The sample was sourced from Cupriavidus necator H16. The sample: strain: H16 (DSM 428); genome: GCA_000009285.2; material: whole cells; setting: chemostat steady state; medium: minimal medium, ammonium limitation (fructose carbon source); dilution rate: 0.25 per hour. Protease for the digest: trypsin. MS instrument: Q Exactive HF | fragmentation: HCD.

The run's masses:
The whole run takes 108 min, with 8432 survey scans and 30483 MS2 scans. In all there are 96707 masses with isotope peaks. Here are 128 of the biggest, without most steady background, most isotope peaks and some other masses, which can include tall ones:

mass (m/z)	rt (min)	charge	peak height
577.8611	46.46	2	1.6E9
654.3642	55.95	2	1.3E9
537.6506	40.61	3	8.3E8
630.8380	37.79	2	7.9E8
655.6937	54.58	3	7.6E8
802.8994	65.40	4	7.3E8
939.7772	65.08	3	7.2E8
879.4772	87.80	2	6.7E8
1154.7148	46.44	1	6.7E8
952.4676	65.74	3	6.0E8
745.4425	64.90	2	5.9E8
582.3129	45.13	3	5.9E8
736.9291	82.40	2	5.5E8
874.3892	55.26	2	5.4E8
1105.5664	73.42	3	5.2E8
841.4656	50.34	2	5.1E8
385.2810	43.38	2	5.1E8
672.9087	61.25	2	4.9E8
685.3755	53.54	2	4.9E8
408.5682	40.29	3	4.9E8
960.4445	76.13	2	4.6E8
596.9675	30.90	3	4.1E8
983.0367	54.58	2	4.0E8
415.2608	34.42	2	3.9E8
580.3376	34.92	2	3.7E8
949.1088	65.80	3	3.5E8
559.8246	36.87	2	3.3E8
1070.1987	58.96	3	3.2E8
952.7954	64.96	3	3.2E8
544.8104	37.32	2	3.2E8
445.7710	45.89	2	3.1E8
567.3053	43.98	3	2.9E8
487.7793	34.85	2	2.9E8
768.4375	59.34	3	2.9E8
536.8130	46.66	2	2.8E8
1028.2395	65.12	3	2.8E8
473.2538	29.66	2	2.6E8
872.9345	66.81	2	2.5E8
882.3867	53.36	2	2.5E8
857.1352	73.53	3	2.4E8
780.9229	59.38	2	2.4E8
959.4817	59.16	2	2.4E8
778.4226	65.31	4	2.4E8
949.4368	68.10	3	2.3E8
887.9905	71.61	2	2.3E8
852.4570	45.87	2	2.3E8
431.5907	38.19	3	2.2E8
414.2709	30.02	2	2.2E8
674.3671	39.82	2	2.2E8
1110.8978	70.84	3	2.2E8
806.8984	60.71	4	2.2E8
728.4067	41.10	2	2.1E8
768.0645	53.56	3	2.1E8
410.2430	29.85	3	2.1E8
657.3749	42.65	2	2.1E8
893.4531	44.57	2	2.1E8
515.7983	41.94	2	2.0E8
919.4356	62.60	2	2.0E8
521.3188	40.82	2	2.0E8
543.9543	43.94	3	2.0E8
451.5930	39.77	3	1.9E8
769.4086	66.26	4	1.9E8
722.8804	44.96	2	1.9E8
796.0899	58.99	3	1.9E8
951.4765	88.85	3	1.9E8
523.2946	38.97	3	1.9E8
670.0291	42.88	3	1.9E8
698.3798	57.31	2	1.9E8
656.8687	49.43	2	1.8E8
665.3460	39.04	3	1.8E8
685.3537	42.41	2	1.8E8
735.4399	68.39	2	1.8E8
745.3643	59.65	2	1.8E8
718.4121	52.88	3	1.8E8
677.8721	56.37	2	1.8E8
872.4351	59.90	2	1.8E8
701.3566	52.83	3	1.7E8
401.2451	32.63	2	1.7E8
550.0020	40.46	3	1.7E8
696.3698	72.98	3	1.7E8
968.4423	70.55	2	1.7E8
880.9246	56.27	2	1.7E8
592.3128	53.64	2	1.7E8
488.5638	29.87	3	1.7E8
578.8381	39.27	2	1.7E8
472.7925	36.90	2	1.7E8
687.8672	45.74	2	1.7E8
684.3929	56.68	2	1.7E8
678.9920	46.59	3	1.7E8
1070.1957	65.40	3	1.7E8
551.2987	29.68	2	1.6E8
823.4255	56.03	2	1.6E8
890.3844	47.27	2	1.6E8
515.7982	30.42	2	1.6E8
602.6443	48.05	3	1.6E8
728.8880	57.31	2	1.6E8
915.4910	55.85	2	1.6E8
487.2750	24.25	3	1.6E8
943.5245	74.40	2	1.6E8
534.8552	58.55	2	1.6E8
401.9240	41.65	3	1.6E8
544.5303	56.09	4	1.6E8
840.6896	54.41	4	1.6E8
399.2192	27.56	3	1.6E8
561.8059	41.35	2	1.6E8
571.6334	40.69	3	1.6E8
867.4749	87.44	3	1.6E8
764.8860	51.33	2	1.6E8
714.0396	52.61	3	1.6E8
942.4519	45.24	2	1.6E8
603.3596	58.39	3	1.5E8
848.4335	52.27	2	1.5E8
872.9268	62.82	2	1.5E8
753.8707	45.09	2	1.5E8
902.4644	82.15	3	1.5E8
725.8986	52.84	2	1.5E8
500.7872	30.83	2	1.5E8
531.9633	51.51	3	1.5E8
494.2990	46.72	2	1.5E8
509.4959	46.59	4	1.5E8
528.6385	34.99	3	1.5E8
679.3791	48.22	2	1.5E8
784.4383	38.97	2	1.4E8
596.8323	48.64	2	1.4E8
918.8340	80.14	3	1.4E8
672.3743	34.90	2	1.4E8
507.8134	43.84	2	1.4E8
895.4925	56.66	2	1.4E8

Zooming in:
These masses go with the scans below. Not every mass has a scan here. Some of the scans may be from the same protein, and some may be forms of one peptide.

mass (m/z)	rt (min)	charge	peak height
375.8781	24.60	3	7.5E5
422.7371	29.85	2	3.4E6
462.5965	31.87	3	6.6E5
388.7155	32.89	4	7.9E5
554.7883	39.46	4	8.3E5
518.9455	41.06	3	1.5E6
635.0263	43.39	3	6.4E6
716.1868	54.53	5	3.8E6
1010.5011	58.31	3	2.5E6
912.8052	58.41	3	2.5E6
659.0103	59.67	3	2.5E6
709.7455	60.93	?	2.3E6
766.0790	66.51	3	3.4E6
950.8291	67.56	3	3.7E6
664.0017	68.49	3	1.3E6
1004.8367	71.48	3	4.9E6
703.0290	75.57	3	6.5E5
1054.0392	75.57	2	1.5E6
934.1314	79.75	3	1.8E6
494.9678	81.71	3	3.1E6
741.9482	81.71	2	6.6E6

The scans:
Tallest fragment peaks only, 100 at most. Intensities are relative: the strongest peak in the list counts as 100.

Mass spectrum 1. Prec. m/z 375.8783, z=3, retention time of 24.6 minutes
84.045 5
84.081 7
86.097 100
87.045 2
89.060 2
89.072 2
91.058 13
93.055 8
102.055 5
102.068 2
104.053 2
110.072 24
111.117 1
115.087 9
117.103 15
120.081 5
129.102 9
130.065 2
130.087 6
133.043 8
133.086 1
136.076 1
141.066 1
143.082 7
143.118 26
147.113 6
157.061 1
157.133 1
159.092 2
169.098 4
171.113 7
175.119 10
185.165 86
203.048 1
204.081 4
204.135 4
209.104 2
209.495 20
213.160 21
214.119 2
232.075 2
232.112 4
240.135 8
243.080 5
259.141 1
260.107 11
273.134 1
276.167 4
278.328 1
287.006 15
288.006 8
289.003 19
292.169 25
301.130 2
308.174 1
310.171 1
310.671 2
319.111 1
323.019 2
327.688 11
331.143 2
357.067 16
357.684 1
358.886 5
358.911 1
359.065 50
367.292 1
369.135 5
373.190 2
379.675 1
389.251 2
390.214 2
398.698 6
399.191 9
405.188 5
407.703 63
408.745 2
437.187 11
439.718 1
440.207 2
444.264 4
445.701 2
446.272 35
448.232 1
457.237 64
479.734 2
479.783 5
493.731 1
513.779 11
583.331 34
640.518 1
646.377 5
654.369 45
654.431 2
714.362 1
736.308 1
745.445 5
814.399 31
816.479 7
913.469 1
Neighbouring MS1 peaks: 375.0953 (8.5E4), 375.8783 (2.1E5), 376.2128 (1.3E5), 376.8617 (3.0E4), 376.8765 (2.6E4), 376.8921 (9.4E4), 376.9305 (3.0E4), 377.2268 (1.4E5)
Suggested sequence: VLVC(cam)AHGLTR, probability 99%
From: 3-hydroxybutyrate-oligomer hydrolase (phaZc, Q4W8C9)
Matched peaks:
m/z 86.097: imm L/I
m/z 110.072: imm H
m/z 133.043: imm C(cam)
m/z 143.118: internal GL-CO
m/z 171.113: internal GL
m/z 175.119: y1
m/z 185.165: a2
m/z 204.081: internal C(cam)A-CO
m/z 209.104: internal AH
m/z 213.160: b2
m/z 232.075: internal C(cam)A
m/z 232.112: internal VC(cam)-CO
m/z 259.141: y2-NH3
m/z 260.107: internal VC(cam)
m/z 276.167: y2
m/z 292.169: y5 2+
m/z 308.174: internal HGL
m/z 327.688: y6 2+
m/z 331.143: internal VC(cam)A
m/z 369.135: internal C(cam)AH
m/z 373.190: internal LVC(cam)
m/z 389.251: y3
m/z 398.698: y7-H2O 2+
m/z 399.191: y7-NH3 2+
m/z 407.703: y7 2+
m/z 446.272: y4
m/z 448.232: y8-H2O 2+
m/z 457.237: y8 2+
m/z 513.779: y9 2+
m/z 583.331: y5
m/z 654.369: y6
m/z 814.399: y7
m/z 913.469: y8

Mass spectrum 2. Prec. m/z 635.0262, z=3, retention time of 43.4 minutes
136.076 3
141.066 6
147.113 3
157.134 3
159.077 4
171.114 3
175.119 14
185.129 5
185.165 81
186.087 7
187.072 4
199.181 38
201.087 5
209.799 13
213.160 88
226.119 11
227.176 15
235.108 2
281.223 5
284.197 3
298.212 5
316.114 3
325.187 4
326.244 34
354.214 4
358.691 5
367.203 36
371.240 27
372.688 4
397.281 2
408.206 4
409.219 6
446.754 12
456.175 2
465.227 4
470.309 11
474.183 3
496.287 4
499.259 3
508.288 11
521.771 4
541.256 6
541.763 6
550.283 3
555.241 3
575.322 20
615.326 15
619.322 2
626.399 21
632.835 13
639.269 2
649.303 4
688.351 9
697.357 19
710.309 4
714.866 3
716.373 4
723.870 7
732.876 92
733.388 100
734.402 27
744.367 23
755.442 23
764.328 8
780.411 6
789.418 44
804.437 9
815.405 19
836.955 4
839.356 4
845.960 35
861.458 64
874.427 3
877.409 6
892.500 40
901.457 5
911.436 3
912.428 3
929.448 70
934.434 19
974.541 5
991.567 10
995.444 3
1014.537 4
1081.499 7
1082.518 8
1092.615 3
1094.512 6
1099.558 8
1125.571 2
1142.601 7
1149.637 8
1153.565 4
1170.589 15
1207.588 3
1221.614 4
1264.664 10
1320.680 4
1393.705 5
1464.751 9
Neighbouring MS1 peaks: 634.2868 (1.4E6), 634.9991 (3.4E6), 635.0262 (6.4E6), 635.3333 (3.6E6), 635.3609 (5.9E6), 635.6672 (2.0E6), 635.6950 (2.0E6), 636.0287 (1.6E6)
Suggested sequence: LVLIAEDGTVHEGVVPVR, probability 99%
From: DUF1854 domain-containing protein (H16_A0777, Q0KDJ7)
Matched peaks:
m/z 141.066: internal GT-H2O
m/z 157.134: internal IA-CO
m/z 159.077: internal GT
m/z 175.119: y1
m/z 185.129: internal IA
m/z 185.165: a2
m/z 187.072: internal EG
m/z 199.181: internal LI-CO
m/z 201.087: internal AE
m/z 213.160: b2
m/z 227.176: internal LI
m/z 298.212: internal LIA
m/z 316.114: internal AED
m/z 326.244: b3
m/z 354.214: y3-NH3
m/z 371.240: y3
m/z 397.281: internal VLIA
m/z 446.754: y8 2+
m/z 470.309: y4
m/z 496.287: y9 2+
m/z 575.322: y11 2+
m/z 626.399: y6
m/z 632.835: y12 2+
m/z 688.351: y13-H2O 2+
m/z 697.357: y13 2+
m/z 723.870: y14-H2O 2+
m/z 732.876: y14 2+
m/z 755.442: y7
m/z 780.411: y15-H2O 2+
m/z 789.418: y15 2+
m/z 836.955: y16-H2O 2+
m/z 845.960: y16 2+
m/z 892.500: y8
m/z 974.541: y9-NH3
m/z 991.567: y9
m/z 1092.615: y10
m/z 1149.637: y11
m/z 1264.664: y12
m/z 1393.705: y13
m/z 1464.751: y14

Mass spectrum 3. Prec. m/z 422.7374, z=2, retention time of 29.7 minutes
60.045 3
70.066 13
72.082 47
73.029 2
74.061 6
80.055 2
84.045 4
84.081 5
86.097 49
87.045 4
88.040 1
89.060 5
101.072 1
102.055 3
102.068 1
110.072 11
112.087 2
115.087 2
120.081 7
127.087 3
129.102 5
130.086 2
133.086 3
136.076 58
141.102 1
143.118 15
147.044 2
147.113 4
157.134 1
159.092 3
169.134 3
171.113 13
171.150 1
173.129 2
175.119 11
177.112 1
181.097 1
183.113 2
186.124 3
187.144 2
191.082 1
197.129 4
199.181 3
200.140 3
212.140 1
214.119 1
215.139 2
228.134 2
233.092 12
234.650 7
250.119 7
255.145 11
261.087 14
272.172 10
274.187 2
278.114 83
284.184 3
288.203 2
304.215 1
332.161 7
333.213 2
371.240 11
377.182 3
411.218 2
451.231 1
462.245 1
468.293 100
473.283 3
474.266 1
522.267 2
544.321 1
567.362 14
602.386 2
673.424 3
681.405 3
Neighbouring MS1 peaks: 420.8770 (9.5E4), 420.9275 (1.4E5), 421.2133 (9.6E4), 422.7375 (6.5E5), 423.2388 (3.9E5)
Suggested sequence: YNVPVPR, probability 99%
From: Succinate--CoA ligase [ADP-forming] subunit beta (sucC, Q0KE75)
Matched peaks:
m/z 70.066: imm P
m/z 72.082: imm V
m/z 112.087: imm R-NH3
m/z 136.076: imm Y
m/z 169.134: internal VP-CO
m/z 175.119: y1
m/z 186.124: internal NV-CO
m/z 197.129: internal VP
m/z 214.119: internal NV
m/z 234.650: y4 2+
m/z 250.119: a2
m/z 255.145: y2-NH3
m/z 261.087: b2-NH3
m/z 272.172: y2
m/z 278.114: b2
m/z 284.184: y5 2+
m/z 371.240: y3
m/z 377.182: b3
m/z 468.293: y4
m/z 567.362: y5
m/z 681.405: y6

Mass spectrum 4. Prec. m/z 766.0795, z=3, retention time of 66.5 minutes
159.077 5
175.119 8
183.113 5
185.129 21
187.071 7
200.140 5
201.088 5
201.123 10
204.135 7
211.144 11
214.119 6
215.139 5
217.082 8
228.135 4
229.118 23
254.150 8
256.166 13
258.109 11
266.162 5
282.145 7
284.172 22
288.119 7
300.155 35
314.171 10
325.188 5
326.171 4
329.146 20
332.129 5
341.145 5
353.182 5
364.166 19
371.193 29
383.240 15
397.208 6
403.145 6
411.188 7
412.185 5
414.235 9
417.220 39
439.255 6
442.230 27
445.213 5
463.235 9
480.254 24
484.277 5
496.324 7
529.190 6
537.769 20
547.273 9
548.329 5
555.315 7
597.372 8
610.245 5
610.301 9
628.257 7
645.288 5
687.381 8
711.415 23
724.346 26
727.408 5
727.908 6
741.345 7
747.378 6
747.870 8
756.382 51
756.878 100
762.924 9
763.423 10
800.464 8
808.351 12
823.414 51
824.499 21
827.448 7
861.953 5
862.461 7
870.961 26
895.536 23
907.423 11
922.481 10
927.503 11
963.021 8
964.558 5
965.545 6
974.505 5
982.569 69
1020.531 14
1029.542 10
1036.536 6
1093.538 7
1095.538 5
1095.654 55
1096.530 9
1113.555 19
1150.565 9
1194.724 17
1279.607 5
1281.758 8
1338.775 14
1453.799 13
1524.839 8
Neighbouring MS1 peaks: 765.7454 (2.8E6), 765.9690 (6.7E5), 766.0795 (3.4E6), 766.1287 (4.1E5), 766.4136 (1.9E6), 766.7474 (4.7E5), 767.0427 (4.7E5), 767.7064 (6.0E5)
Suggested sequence: AALDALSEADGSVLSALNTIVHK at M+1, probability 99%
From: DNA repair protein RecN (recN, Q0KCJ9)
Matched peaks:
m/z 256.166: b3
m/z 266.162: y2-H2O
m/z 284.172: y2
m/z 288.119: internal SEA
m/z 300.155: internal ALD
m/z 353.182: b4-H2O
m/z 371.193: b4
m/z 383.240: y3
m/z 403.145: internal SEAD
m/z 414.235: a5
m/z 442.230: b5
m/z 496.324: y4
m/z 548.329: y10 2+
m/z 555.315: b6
m/z 597.372: y5
m/z 711.415: y6
m/z 727.408: y14 2+
m/z 727.908: y14 2+ 13C
m/z 762.924: y15 2+
m/z 763.423: y15 2+ 13C
m/z 824.499: y7
m/z 827.448: y16 2+
m/z 861.953: y17-H2O 2+
m/z 862.461: y17-H2O 2+ 13C
m/z 870.961: y17 2+
m/z 895.536: y8
m/z 927.503: y18 2+
m/z 963.021: y19 2+
m/z 964.558: y9-H2O
m/z 965.545: y9-NH3
m/z 982.569: y9
m/z 1020.531: y20 2+
m/z 1095.654: y10
m/z 1194.724: y11
m/z 1281.758: y12
m/z 1338.775: y13
m/z 1453.799: y14
m/z 1524.839: y15

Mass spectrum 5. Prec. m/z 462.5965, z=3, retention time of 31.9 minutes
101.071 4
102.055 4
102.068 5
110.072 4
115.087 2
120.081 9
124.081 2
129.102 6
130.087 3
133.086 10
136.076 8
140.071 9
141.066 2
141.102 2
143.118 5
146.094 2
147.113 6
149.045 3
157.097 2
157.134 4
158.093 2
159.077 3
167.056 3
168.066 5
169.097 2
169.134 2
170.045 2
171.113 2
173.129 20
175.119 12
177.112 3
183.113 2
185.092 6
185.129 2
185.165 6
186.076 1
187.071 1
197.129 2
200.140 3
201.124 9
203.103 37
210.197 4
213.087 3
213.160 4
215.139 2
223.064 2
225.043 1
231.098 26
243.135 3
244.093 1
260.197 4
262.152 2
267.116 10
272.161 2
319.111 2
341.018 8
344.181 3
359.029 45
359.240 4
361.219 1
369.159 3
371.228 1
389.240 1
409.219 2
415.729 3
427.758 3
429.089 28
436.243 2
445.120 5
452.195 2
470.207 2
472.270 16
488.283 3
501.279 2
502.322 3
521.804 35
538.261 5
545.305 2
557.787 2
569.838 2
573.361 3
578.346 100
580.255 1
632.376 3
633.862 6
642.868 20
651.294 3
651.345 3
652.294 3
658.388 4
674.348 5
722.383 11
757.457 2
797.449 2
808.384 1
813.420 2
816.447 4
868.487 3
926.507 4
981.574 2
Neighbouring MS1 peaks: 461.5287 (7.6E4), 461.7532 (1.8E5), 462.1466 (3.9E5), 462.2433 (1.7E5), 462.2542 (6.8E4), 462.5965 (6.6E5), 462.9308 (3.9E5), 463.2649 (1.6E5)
Suggested sequence: TELVLRGEEAIR, probability 99%
From: DUF1854 domain-containing protein (H16_A0777, Q0KDJ7)
Matched peaks:
m/z 102.055: imm E
m/z 157.134: internal AI-CO
m/z 158.093: y1-NH3
m/z 159.077: internal GE-CO
m/z 175.119: y1
m/z 185.129: internal AI
m/z 185.165: internal LV-CO
m/z 187.071: internal GE
m/z 203.103: a2
m/z 213.087: b2-H2O
m/z 213.160: internal LV
m/z 215.139: internal EL-CO
m/z 231.098: b2
m/z 243.135: internal EL
m/z 344.181: b3
m/z 359.240: y3
m/z 415.729: y7 2+
m/z 472.270: y8 2+
m/z 488.283: y4
m/z 521.804: y9 2+
m/z 569.838: y10-NH3 2+
m/z 578.346: y10 2+
m/z 633.862: y11-H2O 2+
m/z 642.868: y11 2+
m/z 674.348: y6
m/z 813.420: y7-NH3
m/z 926.507: y8-NH3

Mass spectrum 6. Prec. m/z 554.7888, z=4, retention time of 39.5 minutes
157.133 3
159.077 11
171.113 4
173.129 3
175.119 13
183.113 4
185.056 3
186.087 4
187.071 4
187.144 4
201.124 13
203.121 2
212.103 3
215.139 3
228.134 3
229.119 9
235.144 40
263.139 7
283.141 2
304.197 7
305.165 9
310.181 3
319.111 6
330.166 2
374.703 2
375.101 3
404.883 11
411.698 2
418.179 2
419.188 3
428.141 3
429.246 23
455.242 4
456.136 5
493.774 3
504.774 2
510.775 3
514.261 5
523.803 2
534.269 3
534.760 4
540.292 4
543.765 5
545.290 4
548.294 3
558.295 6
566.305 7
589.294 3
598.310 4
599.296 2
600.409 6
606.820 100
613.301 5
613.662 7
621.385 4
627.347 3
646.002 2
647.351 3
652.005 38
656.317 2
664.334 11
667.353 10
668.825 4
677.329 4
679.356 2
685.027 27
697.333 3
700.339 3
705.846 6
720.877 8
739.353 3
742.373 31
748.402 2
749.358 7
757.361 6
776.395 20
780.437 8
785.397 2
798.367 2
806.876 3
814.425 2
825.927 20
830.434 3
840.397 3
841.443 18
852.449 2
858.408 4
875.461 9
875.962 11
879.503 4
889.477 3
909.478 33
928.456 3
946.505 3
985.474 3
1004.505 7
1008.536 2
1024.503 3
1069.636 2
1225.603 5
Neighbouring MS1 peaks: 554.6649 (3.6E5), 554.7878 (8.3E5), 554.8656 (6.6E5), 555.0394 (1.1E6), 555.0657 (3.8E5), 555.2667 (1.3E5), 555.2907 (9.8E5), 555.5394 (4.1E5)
Suggested sequence: YVDRLELDPERLQAVDER, probability 99%
From: DNA repair protein RecN (recN, Q0KCJ9)
Matched peaks:
m/z 171.113: internal AV
m/z 175.119: y1
m/z 235.144: a2
m/z 263.139: b2
m/z 404.883: y10 3+
m/z 419.188: y3
m/z 493.774: y8 2+
m/z 514.261: internal DRLE
m/z 534.269: b4
m/z 558.295: y9 2+
m/z 589.294: y5
m/z 598.310: y10-NH3 2+
m/z 606.820: y10 2+
m/z 613.662: y15 3+
m/z 647.351: b5
m/z 652.005: y16 3+
m/z 664.334: y11 2+
m/z 685.027: y17 3+
m/z 720.877: y12 2+
m/z 748.402: a6
m/z 776.395: b6
m/z 785.397: y13 2+
m/z 814.425: b13 2+
m/z 830.434: y7
m/z 889.477: b7
m/z 1004.505: b8
Likely also present: DLEAGVAVGC(cam)APHLVR, 3+, precursor 555.29. Ions: b2 229.119, y5 621.385, y7 852.449, y8 909.478, y9 1008.536

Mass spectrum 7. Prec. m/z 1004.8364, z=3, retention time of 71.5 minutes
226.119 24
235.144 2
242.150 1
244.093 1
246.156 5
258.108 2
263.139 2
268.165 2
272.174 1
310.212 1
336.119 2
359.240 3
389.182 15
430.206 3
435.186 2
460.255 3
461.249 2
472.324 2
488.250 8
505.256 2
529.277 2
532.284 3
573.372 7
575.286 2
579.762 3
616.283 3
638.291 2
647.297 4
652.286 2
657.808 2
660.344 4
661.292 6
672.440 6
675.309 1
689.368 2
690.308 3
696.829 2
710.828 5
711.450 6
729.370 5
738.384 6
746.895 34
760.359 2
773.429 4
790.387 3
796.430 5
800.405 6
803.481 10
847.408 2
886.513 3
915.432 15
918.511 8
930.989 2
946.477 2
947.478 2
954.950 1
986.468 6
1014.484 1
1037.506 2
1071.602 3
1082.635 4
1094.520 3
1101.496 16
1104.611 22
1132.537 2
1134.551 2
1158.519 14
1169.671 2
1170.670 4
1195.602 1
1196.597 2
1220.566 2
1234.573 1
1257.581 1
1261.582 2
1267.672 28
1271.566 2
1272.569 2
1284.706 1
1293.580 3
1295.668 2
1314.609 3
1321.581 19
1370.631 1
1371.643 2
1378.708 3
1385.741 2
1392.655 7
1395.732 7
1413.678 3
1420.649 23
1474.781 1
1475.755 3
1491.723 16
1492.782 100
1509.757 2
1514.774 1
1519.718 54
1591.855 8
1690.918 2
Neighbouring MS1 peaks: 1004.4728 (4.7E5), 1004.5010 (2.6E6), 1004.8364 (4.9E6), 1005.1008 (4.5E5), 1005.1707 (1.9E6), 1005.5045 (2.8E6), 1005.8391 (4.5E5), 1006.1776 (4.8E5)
Suggested sequence: GRSEWLADAN(deam)GYVVPQYVSDMVTLIAR at M+1, probability 90%
From: 3-hydroxybutyrate-oligomer hydrolase (phaZc, Q4W8C9)
Matched peaks:
m/z 226.119: internal PQ
m/z 235.144: internal YV-CO
m/z 244.093: internal AN(deam)G
m/z 246.156: y2
m/z 258.108: internal ADA
m/z 263.139: internal YV
m/z 336.119: internal N(deam)GY
m/z 359.240: y3
m/z 389.182: internal PQY
m/z 430.206: b4
m/z 435.186: internal N(deam)GYV
m/z 472.324: y4
m/z 488.250: internal VPQY
m/z 573.372: y5
m/z 575.286: internal PQYVS
m/z 579.762: b11 2+
m/z 616.283: b5
m/z 652.286: b12-H2O 2+
m/z 661.292: b12 2+
m/z 672.440: y6
m/z 689.368: y12-H2O 2+
m/z 690.308: internal PQYVSD
m/z 710.828: b13 2+
m/z 729.370: b6
m/z 738.384: y13-NH3 2+
m/z 746.895: y13 2+
m/z 760.359: b14 2+
m/z 796.430: y14 2+
m/z 800.405: b7
m/z 803.481: y7
m/z 915.432: b8
m/z 918.511: y8
m/z 986.468: b9
m/z 1101.496: b10
m/z 1104.611: y10
m/z 1158.519: b11
m/z 1261.582: b23-H2O 2+
m/z 1267.672: y11
m/z 1293.580: a12
m/z 1321.581: b12
m/z 1378.708: y12-NH3
m/z 1392.655: a13
m/z 1395.732: y12
m/z 1420.649: b13
m/z 1474.781: y13-H2O
m/z 1475.755: y13-NH3
m/z 1491.723: a14
m/z 1492.782: y13
m/z 1519.718: b14
m/z 1591.855: y14
m/z 1690.918: y15

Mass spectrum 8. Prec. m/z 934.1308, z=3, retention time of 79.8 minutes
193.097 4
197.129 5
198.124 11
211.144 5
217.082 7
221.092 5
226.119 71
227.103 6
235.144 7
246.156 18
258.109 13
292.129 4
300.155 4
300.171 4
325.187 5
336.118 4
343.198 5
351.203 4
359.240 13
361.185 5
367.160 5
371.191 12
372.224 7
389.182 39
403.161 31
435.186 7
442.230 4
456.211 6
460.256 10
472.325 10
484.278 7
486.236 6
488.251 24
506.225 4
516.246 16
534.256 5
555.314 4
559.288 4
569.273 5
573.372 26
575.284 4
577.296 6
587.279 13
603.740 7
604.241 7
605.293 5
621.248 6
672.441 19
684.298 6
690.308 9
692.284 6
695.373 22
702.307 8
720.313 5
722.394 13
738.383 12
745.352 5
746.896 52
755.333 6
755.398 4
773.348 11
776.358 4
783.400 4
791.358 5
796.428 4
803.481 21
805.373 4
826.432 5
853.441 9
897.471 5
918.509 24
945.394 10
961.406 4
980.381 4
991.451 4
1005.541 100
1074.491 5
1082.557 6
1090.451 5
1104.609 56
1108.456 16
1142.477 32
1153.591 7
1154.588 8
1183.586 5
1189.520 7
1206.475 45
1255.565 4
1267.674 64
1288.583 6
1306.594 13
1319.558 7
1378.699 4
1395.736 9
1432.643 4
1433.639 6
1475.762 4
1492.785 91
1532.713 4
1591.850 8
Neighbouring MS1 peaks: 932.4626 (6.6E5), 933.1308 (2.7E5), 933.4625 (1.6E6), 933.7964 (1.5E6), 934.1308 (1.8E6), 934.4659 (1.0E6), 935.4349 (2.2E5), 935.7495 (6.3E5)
Suggested sequence: SEWLADAN(deam)GYVVPQYVSDMVTLIAR at M+2, probability 90%
From: 3-hydroxybutyrate-oligomer hydrolase (phaZc, Q4W8C9)
Matched peaks:
m/z 193.097: internal GY-CO
m/z 197.129: internal VP
m/z 198.124: internal PQ-CO
m/z 217.082: b2
m/z 221.092: internal GY
m/z 226.119: internal PQ
m/z 246.156: y2
m/z 258.109: internal ADA
m/z 292.129: internal QY
m/z 300.155: internal LAD
m/z 300.171: internal WL
m/z 325.187: internal VPQ
m/z 336.118: internal N(deam)GY
m/z 359.240: y3
m/z 371.191: internal LADA
m/z 389.182: internal PQY
m/z 403.161: b3
m/z 435.186: internal N(deam)GYV
m/z 472.325: y4
m/z 486.236: internal WLAD
m/z 488.251: a4
m/z 516.246: b4
m/z 559.288: a5
m/z 569.273: b5-H2O
m/z 573.372: y5
m/z 575.284: internal PQYVS
m/z 587.279: b5
m/z 672.441: y6
m/z 684.298: b6-H2O
m/z 690.308: internal PQYVSD
m/z 702.307: b6
m/z 738.383: y13-NH3 2+
m/z 745.352: a7
m/z 746.896: y13 2+
m/z 755.333: b7-H2O
m/z 773.348: b7
m/z 796.428: y14 2+
m/z 803.481: y7
m/z 918.509: y8
m/z 945.394: b9
m/z 1005.541: y9
m/z 1090.451: b10-H2O
m/z 1104.609: y10
m/z 1108.456: b10
m/z 1189.520: b11-H2O
m/z 1267.674: y11
m/z 1288.583: b12-H2O
m/z 1306.594: b12
m/z 1378.699: y12-NH3
m/z 1395.736: y12
m/z 1475.762: y13-NH3
m/z 1492.785: y13
m/z 1591.850: y14

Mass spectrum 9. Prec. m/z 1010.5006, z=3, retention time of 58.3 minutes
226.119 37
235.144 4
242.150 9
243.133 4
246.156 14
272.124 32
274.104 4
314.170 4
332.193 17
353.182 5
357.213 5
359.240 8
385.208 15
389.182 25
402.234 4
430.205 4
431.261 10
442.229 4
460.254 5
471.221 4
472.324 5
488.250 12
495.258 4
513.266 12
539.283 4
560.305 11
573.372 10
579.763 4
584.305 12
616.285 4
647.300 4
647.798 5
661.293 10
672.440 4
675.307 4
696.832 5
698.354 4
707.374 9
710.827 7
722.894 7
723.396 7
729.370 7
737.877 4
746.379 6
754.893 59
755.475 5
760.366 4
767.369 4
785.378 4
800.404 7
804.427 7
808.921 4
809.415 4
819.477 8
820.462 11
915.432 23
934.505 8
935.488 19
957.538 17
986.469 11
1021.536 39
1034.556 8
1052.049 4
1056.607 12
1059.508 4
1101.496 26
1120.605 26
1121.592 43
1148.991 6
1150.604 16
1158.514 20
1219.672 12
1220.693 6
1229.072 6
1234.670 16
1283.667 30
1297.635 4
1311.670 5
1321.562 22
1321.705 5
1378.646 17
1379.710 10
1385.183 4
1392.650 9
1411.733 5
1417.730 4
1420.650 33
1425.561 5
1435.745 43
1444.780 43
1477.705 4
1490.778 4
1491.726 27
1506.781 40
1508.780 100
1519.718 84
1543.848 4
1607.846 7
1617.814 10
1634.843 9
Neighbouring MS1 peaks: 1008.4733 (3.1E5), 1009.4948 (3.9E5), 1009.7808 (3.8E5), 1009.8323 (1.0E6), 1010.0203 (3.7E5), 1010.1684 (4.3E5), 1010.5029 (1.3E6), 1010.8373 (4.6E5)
Suggested sequence: GRSEWLADAN(deam)GYVVPQYVSDM(ox)VTLIAR at M+2, probability 90%
From: 3-hydroxybutyrate-oligomer hydrolase (phaZc, Q4W8C9)
Matched peaks:
m/z 226.119: internal PQ
m/z 246.156: y2
m/z 359.240: y3
m/z 389.182: internal PQY
m/z 430.205: b4
m/z 472.324: y4
m/z 488.250: internal VPQY
m/z 573.372: y5
m/z 579.763: b11 2+
m/z 616.285: b5
m/z 661.293: b12 2+
m/z 672.440: y6
m/z 710.827: b13 2+
m/z 722.894: y13-CH4SO 2+
m/z 723.396: y13-CH4SO 2+ 13C
m/z 729.370: b6
m/z 746.379: y13-NH3 2+
m/z 754.893: y13 2+
m/z 755.475: y7-CH4SO
m/z 760.366: b14 2+
m/z 800.404: b7
m/z 804.427: y14 2+
m/z 819.477: y7
m/z 915.432: b8
m/z 934.505: y8
m/z 935.488: y16 2+
m/z 957.538: y9-CH4SO
m/z 986.469: b9
m/z 1021.536: y9
m/z 1056.607: y10-CH4SO
m/z 1101.496: b10
m/z 1120.605: y10
m/z 1158.514: b11
m/z 1219.672: y11-CH4SO
m/z 1283.667: y11
m/z 1392.650: a13
m/z 1411.733: y12
m/z 1420.650: b13
m/z 1444.780: y13-CH4SO
m/z 1490.778: y13-H2O
m/z 1491.726: a14
m/z 1508.780: y13
m/z 1519.718: b14
m/z 1543.848: y14-CH4SO
m/z 1607.846: y14

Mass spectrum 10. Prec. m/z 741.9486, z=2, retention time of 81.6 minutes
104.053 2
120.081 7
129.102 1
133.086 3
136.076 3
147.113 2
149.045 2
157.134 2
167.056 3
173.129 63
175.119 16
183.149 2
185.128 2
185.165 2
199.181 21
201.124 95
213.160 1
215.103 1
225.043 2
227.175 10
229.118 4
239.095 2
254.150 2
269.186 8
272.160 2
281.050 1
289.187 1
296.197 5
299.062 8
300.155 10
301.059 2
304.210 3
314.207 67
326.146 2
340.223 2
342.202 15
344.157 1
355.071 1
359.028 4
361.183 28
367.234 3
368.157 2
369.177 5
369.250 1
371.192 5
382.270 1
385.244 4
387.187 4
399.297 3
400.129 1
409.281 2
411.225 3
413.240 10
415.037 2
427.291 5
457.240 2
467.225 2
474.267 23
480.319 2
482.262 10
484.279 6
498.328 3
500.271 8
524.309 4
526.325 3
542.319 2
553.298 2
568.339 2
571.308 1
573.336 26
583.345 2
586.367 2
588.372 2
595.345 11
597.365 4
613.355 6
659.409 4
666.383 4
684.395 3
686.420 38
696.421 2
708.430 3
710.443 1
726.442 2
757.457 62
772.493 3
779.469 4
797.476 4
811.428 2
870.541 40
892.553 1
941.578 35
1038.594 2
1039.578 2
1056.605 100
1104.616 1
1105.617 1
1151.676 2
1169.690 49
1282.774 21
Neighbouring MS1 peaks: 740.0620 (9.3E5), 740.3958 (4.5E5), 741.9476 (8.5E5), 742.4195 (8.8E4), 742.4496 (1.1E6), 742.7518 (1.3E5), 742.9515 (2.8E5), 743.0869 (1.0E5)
Suggested sequence: SILIDALALVLGER, probability 99%
From: DNA repair protein RecN (recN, Q0KCJ9)
Matched peaks:
m/z 157.134: internal AL-CO
m/z 173.129: a2
m/z 175.119: y1
m/z 185.128: internal AL
m/z 185.165: internal LV-CO
m/z 199.181: internal IL-CO
m/z 201.124: b2
m/z 213.160: internal LV
m/z 227.175: internal IL
m/z 229.118: internal ID
m/z 296.197: b3-H2O
m/z 300.155: internal IDA
m/z 314.207: b3
m/z 342.202: internal LID
m/z 344.157: y3-NH3
m/z 361.183: y3
m/z 369.250: internal ALAL
m/z 371.192: internal DALA
m/z 399.297: a4
m/z 409.281: b4-H2O
m/z 413.240: internal LIDA
m/z 427.291: b4
m/z 457.240: y4-NH3
m/z 474.267: y4
m/z 524.309: b5-H2O
m/z 542.319: b5
m/z 573.336: y5
m/z 595.345: b6-H2O
m/z 613.355: b6
m/z 686.420: y6
m/z 708.430: b7-H2O
m/z 726.442: b7
m/z 757.457: y7
m/z 779.469: b8-H2O
m/z 797.476: b8
m/z 870.541: y8
m/z 892.553: b9-H2O
m/z 941.578: y9
m/z 1038.594: y10-H2O
m/z 1039.578: y10-NH3
m/z 1056.605: y10
m/z 1151.676: y11-H2O
m/z 1169.690: y11
m/z 1282.774: y12

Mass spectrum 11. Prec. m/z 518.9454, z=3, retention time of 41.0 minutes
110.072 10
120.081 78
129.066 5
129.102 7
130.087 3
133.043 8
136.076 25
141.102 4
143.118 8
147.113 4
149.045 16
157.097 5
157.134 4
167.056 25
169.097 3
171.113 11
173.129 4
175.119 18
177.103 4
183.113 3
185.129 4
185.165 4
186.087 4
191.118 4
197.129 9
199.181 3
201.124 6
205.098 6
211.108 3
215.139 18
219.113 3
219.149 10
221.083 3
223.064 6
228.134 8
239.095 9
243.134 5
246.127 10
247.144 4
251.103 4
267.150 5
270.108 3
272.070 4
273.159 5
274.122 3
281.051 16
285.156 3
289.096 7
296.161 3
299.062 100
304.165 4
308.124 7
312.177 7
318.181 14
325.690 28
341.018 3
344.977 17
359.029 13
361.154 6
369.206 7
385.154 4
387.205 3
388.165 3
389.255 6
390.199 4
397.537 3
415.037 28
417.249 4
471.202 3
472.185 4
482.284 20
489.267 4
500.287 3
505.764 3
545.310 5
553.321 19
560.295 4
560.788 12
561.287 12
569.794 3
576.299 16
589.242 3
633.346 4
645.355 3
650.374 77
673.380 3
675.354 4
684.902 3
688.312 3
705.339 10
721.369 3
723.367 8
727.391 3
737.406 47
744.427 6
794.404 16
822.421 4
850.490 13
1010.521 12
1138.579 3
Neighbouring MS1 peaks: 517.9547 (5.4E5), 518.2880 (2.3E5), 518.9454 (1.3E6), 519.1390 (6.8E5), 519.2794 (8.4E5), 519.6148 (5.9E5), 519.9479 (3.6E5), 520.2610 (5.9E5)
Suggested sequence: LGFVQC(cam)ISPAGLHR, probability 99%
From: 3-hydroxybutyrate-oligomer hydrolase (phaZc, Q4W8C9)
Matched peaks:
m/z 110.072: imm H
m/z 120.081: imm F
m/z 129.066: internal AG
m/z 133.043: imm C(cam)
m/z 141.102: internal PA-CO
m/z 143.118: a2
m/z 169.097: internal PA
m/z 171.113: b2
m/z 173.129: internal IS-CO
m/z 175.119: y1
m/z 177.103: internal GF-CO
m/z 183.113: internal IS-H2O
m/z 201.124: internal IS
m/z 205.098: internal GF
m/z 219.149: internal FV-CO
m/z 228.134: internal VQ
m/z 246.127: internal C(cam)I-CO
m/z 247.144: internal FV
m/z 274.122: internal C(cam)I
m/z 289.096: internal QC(cam)
m/z 304.165: internal GFV
m/z 312.177: y2
m/z 318.181: b3
m/z 325.690: y6 2+
m/z 361.154: internal C(cam)IS
m/z 369.206: y7 2+
m/z 388.165: internal VQC(cam)
m/z 389.255: a4
m/z 417.249: b4
m/z 482.284: y4
m/z 505.764: y9 2+
m/z 545.310: b5
m/z 553.321: y5
m/z 560.788: y10-H2O 2+
m/z 561.287: y10-H2O 2+ 13C
m/z 569.794: y10 2+
m/z 633.346: y6-NH3
m/z 650.374: y6
m/z 688.312: b6-NH3
m/z 705.339: b6
m/z 721.369: y13 2+
m/z 737.406: y7
m/z 850.490: y8
m/z 1010.521: y9
m/z 1138.579: y10

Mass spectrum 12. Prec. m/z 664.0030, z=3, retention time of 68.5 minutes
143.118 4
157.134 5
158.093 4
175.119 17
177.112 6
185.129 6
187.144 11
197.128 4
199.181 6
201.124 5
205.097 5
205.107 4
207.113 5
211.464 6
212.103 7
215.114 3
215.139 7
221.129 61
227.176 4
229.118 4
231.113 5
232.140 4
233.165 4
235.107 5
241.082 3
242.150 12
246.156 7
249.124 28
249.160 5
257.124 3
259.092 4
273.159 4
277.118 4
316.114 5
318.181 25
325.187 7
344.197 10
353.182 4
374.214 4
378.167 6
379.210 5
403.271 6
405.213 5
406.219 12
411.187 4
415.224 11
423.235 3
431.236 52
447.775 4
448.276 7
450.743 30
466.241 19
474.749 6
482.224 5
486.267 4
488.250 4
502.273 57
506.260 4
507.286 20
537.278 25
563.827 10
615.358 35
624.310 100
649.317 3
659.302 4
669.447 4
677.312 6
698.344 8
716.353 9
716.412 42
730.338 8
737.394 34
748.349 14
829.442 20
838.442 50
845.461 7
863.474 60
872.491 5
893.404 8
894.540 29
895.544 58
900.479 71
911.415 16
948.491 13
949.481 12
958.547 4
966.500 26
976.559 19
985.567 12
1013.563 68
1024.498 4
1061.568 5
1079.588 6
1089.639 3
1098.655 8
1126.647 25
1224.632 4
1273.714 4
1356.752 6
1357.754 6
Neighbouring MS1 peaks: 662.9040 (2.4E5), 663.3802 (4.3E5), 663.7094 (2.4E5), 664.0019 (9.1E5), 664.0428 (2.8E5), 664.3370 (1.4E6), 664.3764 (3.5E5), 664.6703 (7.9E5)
Suggested sequence: TFEEGLAYLQTISASFGR, probability 99%
From: 3-hydroxybutyrate-oligomer hydrolase (phaZc, Q4W8C9)
Matched peaks:
m/z 158.093: y1-NH3
m/z 175.119: y1
m/z 215.114: y2-NH3
m/z 221.129: a2
m/z 231.113: b2-H2O
m/z 232.140: y2
m/z 242.150: internal GLA
m/z 249.124: b2
m/z 316.114: internal EEG
m/z 378.167: b3
m/z 379.210: y3
m/z 405.213: internal YLQ
m/z 466.241: y4
m/z 474.749: y9-H2O 2+
m/z 506.260: internal YLQT
m/z 537.278: y5
m/z 624.310: y6
m/z 649.317: a6
m/z 659.302: b6-H2O
m/z 677.312: b6
m/z 730.338: b7-H2O
m/z 737.394: y7
m/z 748.349: b7
m/z 838.442: y8
m/z 893.404: b8-H2O
m/z 911.415: b8
m/z 948.491: y9-H2O
m/z 949.481: y9-NH3
m/z 966.500: y9
m/z 1024.498: b9
m/z 1061.568: y10-H2O
m/z 1079.588: y10
m/z 1224.632: y11-H2O

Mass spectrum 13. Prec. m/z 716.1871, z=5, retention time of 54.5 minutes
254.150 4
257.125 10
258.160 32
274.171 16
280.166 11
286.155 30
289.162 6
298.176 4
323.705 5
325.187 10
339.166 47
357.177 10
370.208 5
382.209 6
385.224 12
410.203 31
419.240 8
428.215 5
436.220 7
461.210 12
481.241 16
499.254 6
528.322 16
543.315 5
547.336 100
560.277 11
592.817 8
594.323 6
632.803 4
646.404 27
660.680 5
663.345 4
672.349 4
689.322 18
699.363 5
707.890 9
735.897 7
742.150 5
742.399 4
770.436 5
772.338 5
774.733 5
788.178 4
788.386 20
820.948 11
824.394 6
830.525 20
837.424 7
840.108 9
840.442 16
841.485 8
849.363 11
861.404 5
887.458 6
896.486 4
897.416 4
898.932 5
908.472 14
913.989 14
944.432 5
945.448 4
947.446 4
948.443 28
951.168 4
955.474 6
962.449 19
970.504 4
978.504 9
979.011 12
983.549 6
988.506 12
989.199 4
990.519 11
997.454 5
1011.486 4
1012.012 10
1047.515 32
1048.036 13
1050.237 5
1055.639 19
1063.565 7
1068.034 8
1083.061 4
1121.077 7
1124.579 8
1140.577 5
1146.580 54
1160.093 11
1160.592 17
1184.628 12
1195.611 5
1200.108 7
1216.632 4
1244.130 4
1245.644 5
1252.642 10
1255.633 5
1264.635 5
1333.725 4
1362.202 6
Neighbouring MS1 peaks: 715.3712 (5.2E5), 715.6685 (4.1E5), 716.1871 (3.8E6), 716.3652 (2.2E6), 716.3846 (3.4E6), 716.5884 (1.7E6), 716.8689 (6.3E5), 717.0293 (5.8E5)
Suggested sequence: ELNAAILKPVQGTDGLEWGLHYDPQLAVPFRK at M+1, probability 99%
From: 3-hydroxybutyrate-oligomer hydrolase (phaZc, Q4W8C9)
Matched peaks:
m/z 257.125: internal NAA
m/z 274.171: y4 2+
m/z 323.705: y5 2+
m/z 325.187: internal PVQ
m/z 339.166: b3-H2O
m/z 357.177: b3
m/z 370.208: internal LNAA
m/z 382.209: internal PVQG
m/z 410.203: b4-H2O
m/z 428.215: b4
m/z 481.241: b5-H2O
m/z 499.254: b5
m/z 528.322: y9 2+
m/z 547.336: y4
m/z 594.323: b6-H2O
m/z 646.404: y5
m/z 735.897: y12 2+
m/z 820.948: y14 2+
m/z 830.525: y7
m/z 908.472: y24 3+
m/z 913.989: y15 2+
m/z 951.168: y25 3+
m/z 978.504: y16 2+
m/z 979.011: y16 2+ 13C
m/z 988.506: b19-NH3 2+
m/z 1050.237: y28 3+
m/z 1055.639: y9
m/z 1063.565: y18 2+
m/z 1121.077: y19 2+
m/z 1200.108: y21 2+
m/z 1255.633: y22-NH3 2+
m/z 1333.725: y11
m/z 1362.202: y24 2+

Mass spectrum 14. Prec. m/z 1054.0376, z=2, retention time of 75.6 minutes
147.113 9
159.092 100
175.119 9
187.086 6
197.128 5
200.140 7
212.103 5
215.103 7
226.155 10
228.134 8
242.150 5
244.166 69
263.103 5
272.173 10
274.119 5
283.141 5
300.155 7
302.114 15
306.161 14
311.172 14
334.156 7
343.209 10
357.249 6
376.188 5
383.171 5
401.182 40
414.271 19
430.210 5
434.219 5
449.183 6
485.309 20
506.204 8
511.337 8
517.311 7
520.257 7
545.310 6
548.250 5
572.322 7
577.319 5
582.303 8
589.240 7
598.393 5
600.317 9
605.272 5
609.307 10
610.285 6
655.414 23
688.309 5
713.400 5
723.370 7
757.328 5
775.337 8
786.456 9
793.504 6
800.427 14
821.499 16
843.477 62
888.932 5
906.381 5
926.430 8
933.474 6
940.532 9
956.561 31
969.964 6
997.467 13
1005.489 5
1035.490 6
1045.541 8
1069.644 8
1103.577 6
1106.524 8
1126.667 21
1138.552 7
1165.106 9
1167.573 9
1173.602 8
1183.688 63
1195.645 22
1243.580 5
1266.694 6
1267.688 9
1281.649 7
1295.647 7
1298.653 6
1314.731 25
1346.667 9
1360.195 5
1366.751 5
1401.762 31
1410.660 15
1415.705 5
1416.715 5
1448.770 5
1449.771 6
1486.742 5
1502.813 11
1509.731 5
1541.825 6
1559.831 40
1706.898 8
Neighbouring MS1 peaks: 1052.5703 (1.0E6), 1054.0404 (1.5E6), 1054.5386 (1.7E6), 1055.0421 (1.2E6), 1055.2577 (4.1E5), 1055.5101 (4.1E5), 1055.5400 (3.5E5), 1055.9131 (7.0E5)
Suggested sequence: VDWFGTSMGGLIGMGLAGLPK, probability 99%
From: 3-hydroxybutyrate-oligomer hydrolase (phaZc, Q4W8C9)
Matched peaks:
m/z 147.113: y1
m/z 159.092: imm W
m/z 215.103: b2
m/z 226.155: y2-H2O
m/z 228.134: internal GGL
m/z 242.150: internal GLA
m/z 244.166: y2
m/z 274.119: internal DW-CO
m/z 302.114: internal DW
m/z 306.161: internal WF-CO
m/z 334.156: internal WF
m/z 357.249: y3
m/z 383.171: b3-H2O
m/z 401.182: b3
m/z 414.271: y4
m/z 449.183: internal DWF
m/z 485.309: y5
m/z 506.204: internal DWFG
m/z 520.257: a4
m/z 548.250: b4
m/z 598.393: y6
m/z 605.272: b5
m/z 655.414: y7
m/z 688.309: b6-H2O
m/z 775.337: b7-H2O
m/z 786.456: y8
m/z 843.477: y9
m/z 906.381: b8-H2O
m/z 956.561: y10
m/z 1069.644: y11
m/z 1126.667: y12
m/z 1183.688: y13
m/z 1314.731: y14
m/z 1401.762: y15
m/z 1502.813: y16
m/z 1541.825: y17-H2O
m/z 1559.831: y17
m/z 1706.898: y18

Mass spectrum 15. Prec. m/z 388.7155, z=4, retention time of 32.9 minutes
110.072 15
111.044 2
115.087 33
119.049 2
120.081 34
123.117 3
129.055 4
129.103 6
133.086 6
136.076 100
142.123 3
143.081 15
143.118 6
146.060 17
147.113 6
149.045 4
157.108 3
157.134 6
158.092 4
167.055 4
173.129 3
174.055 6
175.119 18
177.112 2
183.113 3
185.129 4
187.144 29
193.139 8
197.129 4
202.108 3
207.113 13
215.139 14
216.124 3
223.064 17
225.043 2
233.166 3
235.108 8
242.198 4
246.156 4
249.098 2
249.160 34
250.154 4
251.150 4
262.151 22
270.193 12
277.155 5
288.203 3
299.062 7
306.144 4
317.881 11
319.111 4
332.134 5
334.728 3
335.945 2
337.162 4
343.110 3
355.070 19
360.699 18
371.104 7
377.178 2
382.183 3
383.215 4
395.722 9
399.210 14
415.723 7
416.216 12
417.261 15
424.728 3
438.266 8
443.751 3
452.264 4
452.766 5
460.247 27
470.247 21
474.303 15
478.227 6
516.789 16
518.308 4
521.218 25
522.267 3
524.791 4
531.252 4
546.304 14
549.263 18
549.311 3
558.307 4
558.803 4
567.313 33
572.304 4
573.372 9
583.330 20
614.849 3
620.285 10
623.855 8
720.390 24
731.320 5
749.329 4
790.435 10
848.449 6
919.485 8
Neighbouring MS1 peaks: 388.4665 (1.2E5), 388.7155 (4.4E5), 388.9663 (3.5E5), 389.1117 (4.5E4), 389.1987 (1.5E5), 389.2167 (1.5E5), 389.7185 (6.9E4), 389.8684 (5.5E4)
Suggested sequence: AAYLTLAQHLSHAR, probability 99%
From: DNA repair protein RecN (recN, Q0KCJ9)
Matched peaks:
m/z 110.072: imm H
m/z 115.087: a2
m/z 136.076: imm Y
m/z 143.081: b2
m/z 157.108: y1-H2O
m/z 157.134: internal LA-CO
m/z 158.092: y1-NH3
m/z 175.119: y1
m/z 185.129: internal LA
m/z 187.144: internal LT-CO
m/z 197.129: internal LT-H2O
m/z 207.113: internal AY-CO
m/z 215.139: internal LT
m/z 235.108: internal AY
m/z 246.156: y2
m/z 249.160: internal YL-CO
m/z 251.150: internal HL
m/z 277.155: internal YL
m/z 306.144: b3
m/z 337.162: internal AQH
m/z 360.699: y6 2+
m/z 383.215: y3
m/z 415.723: y7-H2O 2+
m/z 416.216: y7-NH3 2+
m/z 424.728: y7 2+
m/z 460.247: y8 2+
m/z 470.247: y4
m/z 516.789: y9 2+
m/z 558.307: y10-H2O 2+
m/z 558.803: y10-NH3 2+
m/z 567.313: y10 2+
m/z 583.330: y5
m/z 614.849: y11-H2O 2+
m/z 623.855: y11 2+
m/z 720.390: y6
m/z 848.449: y7
m/z 919.485: y8

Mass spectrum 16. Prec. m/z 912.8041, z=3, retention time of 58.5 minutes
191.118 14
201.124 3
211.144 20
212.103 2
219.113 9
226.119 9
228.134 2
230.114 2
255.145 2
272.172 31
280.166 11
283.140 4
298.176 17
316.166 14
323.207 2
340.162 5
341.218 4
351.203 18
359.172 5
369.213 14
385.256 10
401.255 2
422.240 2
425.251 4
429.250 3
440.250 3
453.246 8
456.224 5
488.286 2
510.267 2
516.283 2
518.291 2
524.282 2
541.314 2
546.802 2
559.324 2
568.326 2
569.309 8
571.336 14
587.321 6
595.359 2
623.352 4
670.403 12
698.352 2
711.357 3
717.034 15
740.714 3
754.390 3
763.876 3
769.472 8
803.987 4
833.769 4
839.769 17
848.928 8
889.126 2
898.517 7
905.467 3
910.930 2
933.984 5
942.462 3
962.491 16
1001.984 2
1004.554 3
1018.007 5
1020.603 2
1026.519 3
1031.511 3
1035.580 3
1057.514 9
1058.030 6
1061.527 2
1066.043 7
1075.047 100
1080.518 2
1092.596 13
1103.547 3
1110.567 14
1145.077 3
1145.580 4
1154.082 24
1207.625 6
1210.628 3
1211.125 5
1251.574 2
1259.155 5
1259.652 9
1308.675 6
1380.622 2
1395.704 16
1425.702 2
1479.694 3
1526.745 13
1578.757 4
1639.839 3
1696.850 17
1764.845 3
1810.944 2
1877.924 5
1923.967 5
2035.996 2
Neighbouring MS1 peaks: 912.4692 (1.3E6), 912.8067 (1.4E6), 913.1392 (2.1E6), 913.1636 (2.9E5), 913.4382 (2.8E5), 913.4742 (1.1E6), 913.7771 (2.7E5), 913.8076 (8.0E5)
Suggested sequence: AFPISAPQGGIGLMSTDGHEVVWIPR at M+1, probability 99%
From: DUF1854 domain-containing protein (H16_A0777, Q0KDJ7)
Matched peaks:
m/z 191.118: a2
m/z 201.124: internal IS
m/z 211.144: internal PI
m/z 219.113: b2
m/z 226.119: internal PQ
m/z 228.134: internal GGI
m/z 255.145: y2-NH3
m/z 272.172: y2
m/z 280.166: internal PIS-H2O
m/z 283.140: internal PQG
m/z 298.176: internal PIS
m/z 316.166: b3
m/z 340.162: internal PQGG
m/z 341.218: internal GIGL
m/z 369.213: internal PISA
m/z 385.256: y3
m/z 401.255: a4
m/z 429.250: b4
m/z 453.246: internal PQGGI
m/z 488.286: a5
m/z 510.267: internal PQGGIG
m/z 516.283: b5
m/z 518.291: y8 2+
m/z 546.802: y9 2+
m/z 559.324: a6
m/z 569.309: b6-H2O
m/z 571.336: y4
m/z 587.321: b6
m/z 670.403: y5
m/z 698.352: y12 2+
m/z 763.876: y13 2+
m/z 769.472: y6
m/z 839.769: y24 3+
m/z 848.928: y15 2+
m/z 898.517: y7
m/z 905.467: y16 2+
m/z 910.930: b19-NH3 2+
m/z 933.984: y17 2+
m/z 962.491: y18 2+
m/z 1018.007: y19-NH3 2+
m/z 1026.519: y19 2+
m/z 1035.580: y8
m/z 1066.043: y20-H2O 2+
m/z 1075.047: y20 2+
m/z 1092.596: y9
m/z 1110.567: y21 2+
m/z 1145.077: y22-H2O 2+
m/z 1145.580: y22-H2O 2+ 13C
m/z 1154.082: y22 2+
m/z 1207.625: y10
m/z 1210.628: y23 2+
m/z 1211.125: y23 2+ 13C
m/z 1259.155: y24 2+
m/z 1259.652: y24 2+ 13C
m/z 1308.675: y11
m/z 1395.704: y12
m/z 1526.745: y13
m/z 1639.839: y14
m/z 1696.850: y15
m/z 1923.967: y18

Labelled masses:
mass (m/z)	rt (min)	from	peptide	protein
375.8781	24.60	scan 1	VLVC(cam)AHGLTR	phaZc
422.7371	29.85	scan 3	YNVPVPR	sucC
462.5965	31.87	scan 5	TELVLRGEEAIR	DUF1854 domain-containing protein (Q0KDJ7)
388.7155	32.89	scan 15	AAYLTLAQHLSHAR	recN
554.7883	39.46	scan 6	YVDRLELDPERLQAVDER	recN
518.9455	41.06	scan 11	LGFVQC(cam)ISPAGLHR	phaZc
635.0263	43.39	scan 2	LVLIAEDGTVHEGVVPVR	DUF1854 domain-containing protein (Q0KDJ7)
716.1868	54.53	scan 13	ELNAAILKPVQGTDGLEWGLHYDPQLAVPFRK at M+1	phaZc
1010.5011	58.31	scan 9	GRSEWLADAN(deam)GYVVPQYVSDM(ox)VTLIAR at M+2	phaZc
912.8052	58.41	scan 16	AFPISAPQGGIGLMSTDGHEVVWIPR at M+1	DUF1854 domain-containing protein (Q0KDJ7)
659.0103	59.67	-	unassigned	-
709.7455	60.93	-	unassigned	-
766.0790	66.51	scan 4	AALDALSEADGSVLSALNTIVHK at M+1	recN
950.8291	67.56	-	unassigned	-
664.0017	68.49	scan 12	TFEEGLAYLQTISASFGR	phaZc
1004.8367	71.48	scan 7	GRSEWLADAN(deam)GYVVPQYVSDMVTLIAR at M+1	phaZc
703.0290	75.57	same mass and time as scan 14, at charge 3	VDWFGTSMGGLIGMGLAGLPK	phaZc
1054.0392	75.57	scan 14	VDWFGTSMGGLIGMGLAGLPK	phaZc
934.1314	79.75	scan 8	SEWLADAN(deam)GYVVPQYVSDMVTLIAR at M+2	phaZc
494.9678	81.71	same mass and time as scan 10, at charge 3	SILIDALALVLGER	recN
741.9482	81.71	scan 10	SILIDALALVLGER	recN

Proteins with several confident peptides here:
- Scans 1, 7, 8, 9, 11, 12, 13 and 14: 7 peptides of 3-hydroxybutyrate-oligomer hydrolase (phaZc, Q4W8C9). These scans cover residues 7-20, 34-43, 70-96, 102-122, 157-174 and 182-213 of its 293 residues.
- Scans 2, 5 and 16: 3 peptides of DUF1854 domain-containing protein (H16_A0777, Q0KDJ7). These scans cover residues 24-67 and 116-127 of its 164 residues.
- Scans 4, 6, 10 and 15: 4 peptides of DNA repair protein RecN (recN, Q0KCJ9). These scans cover residues 36-49, 232-254, 289-306 and 356-369 of its 584 residues.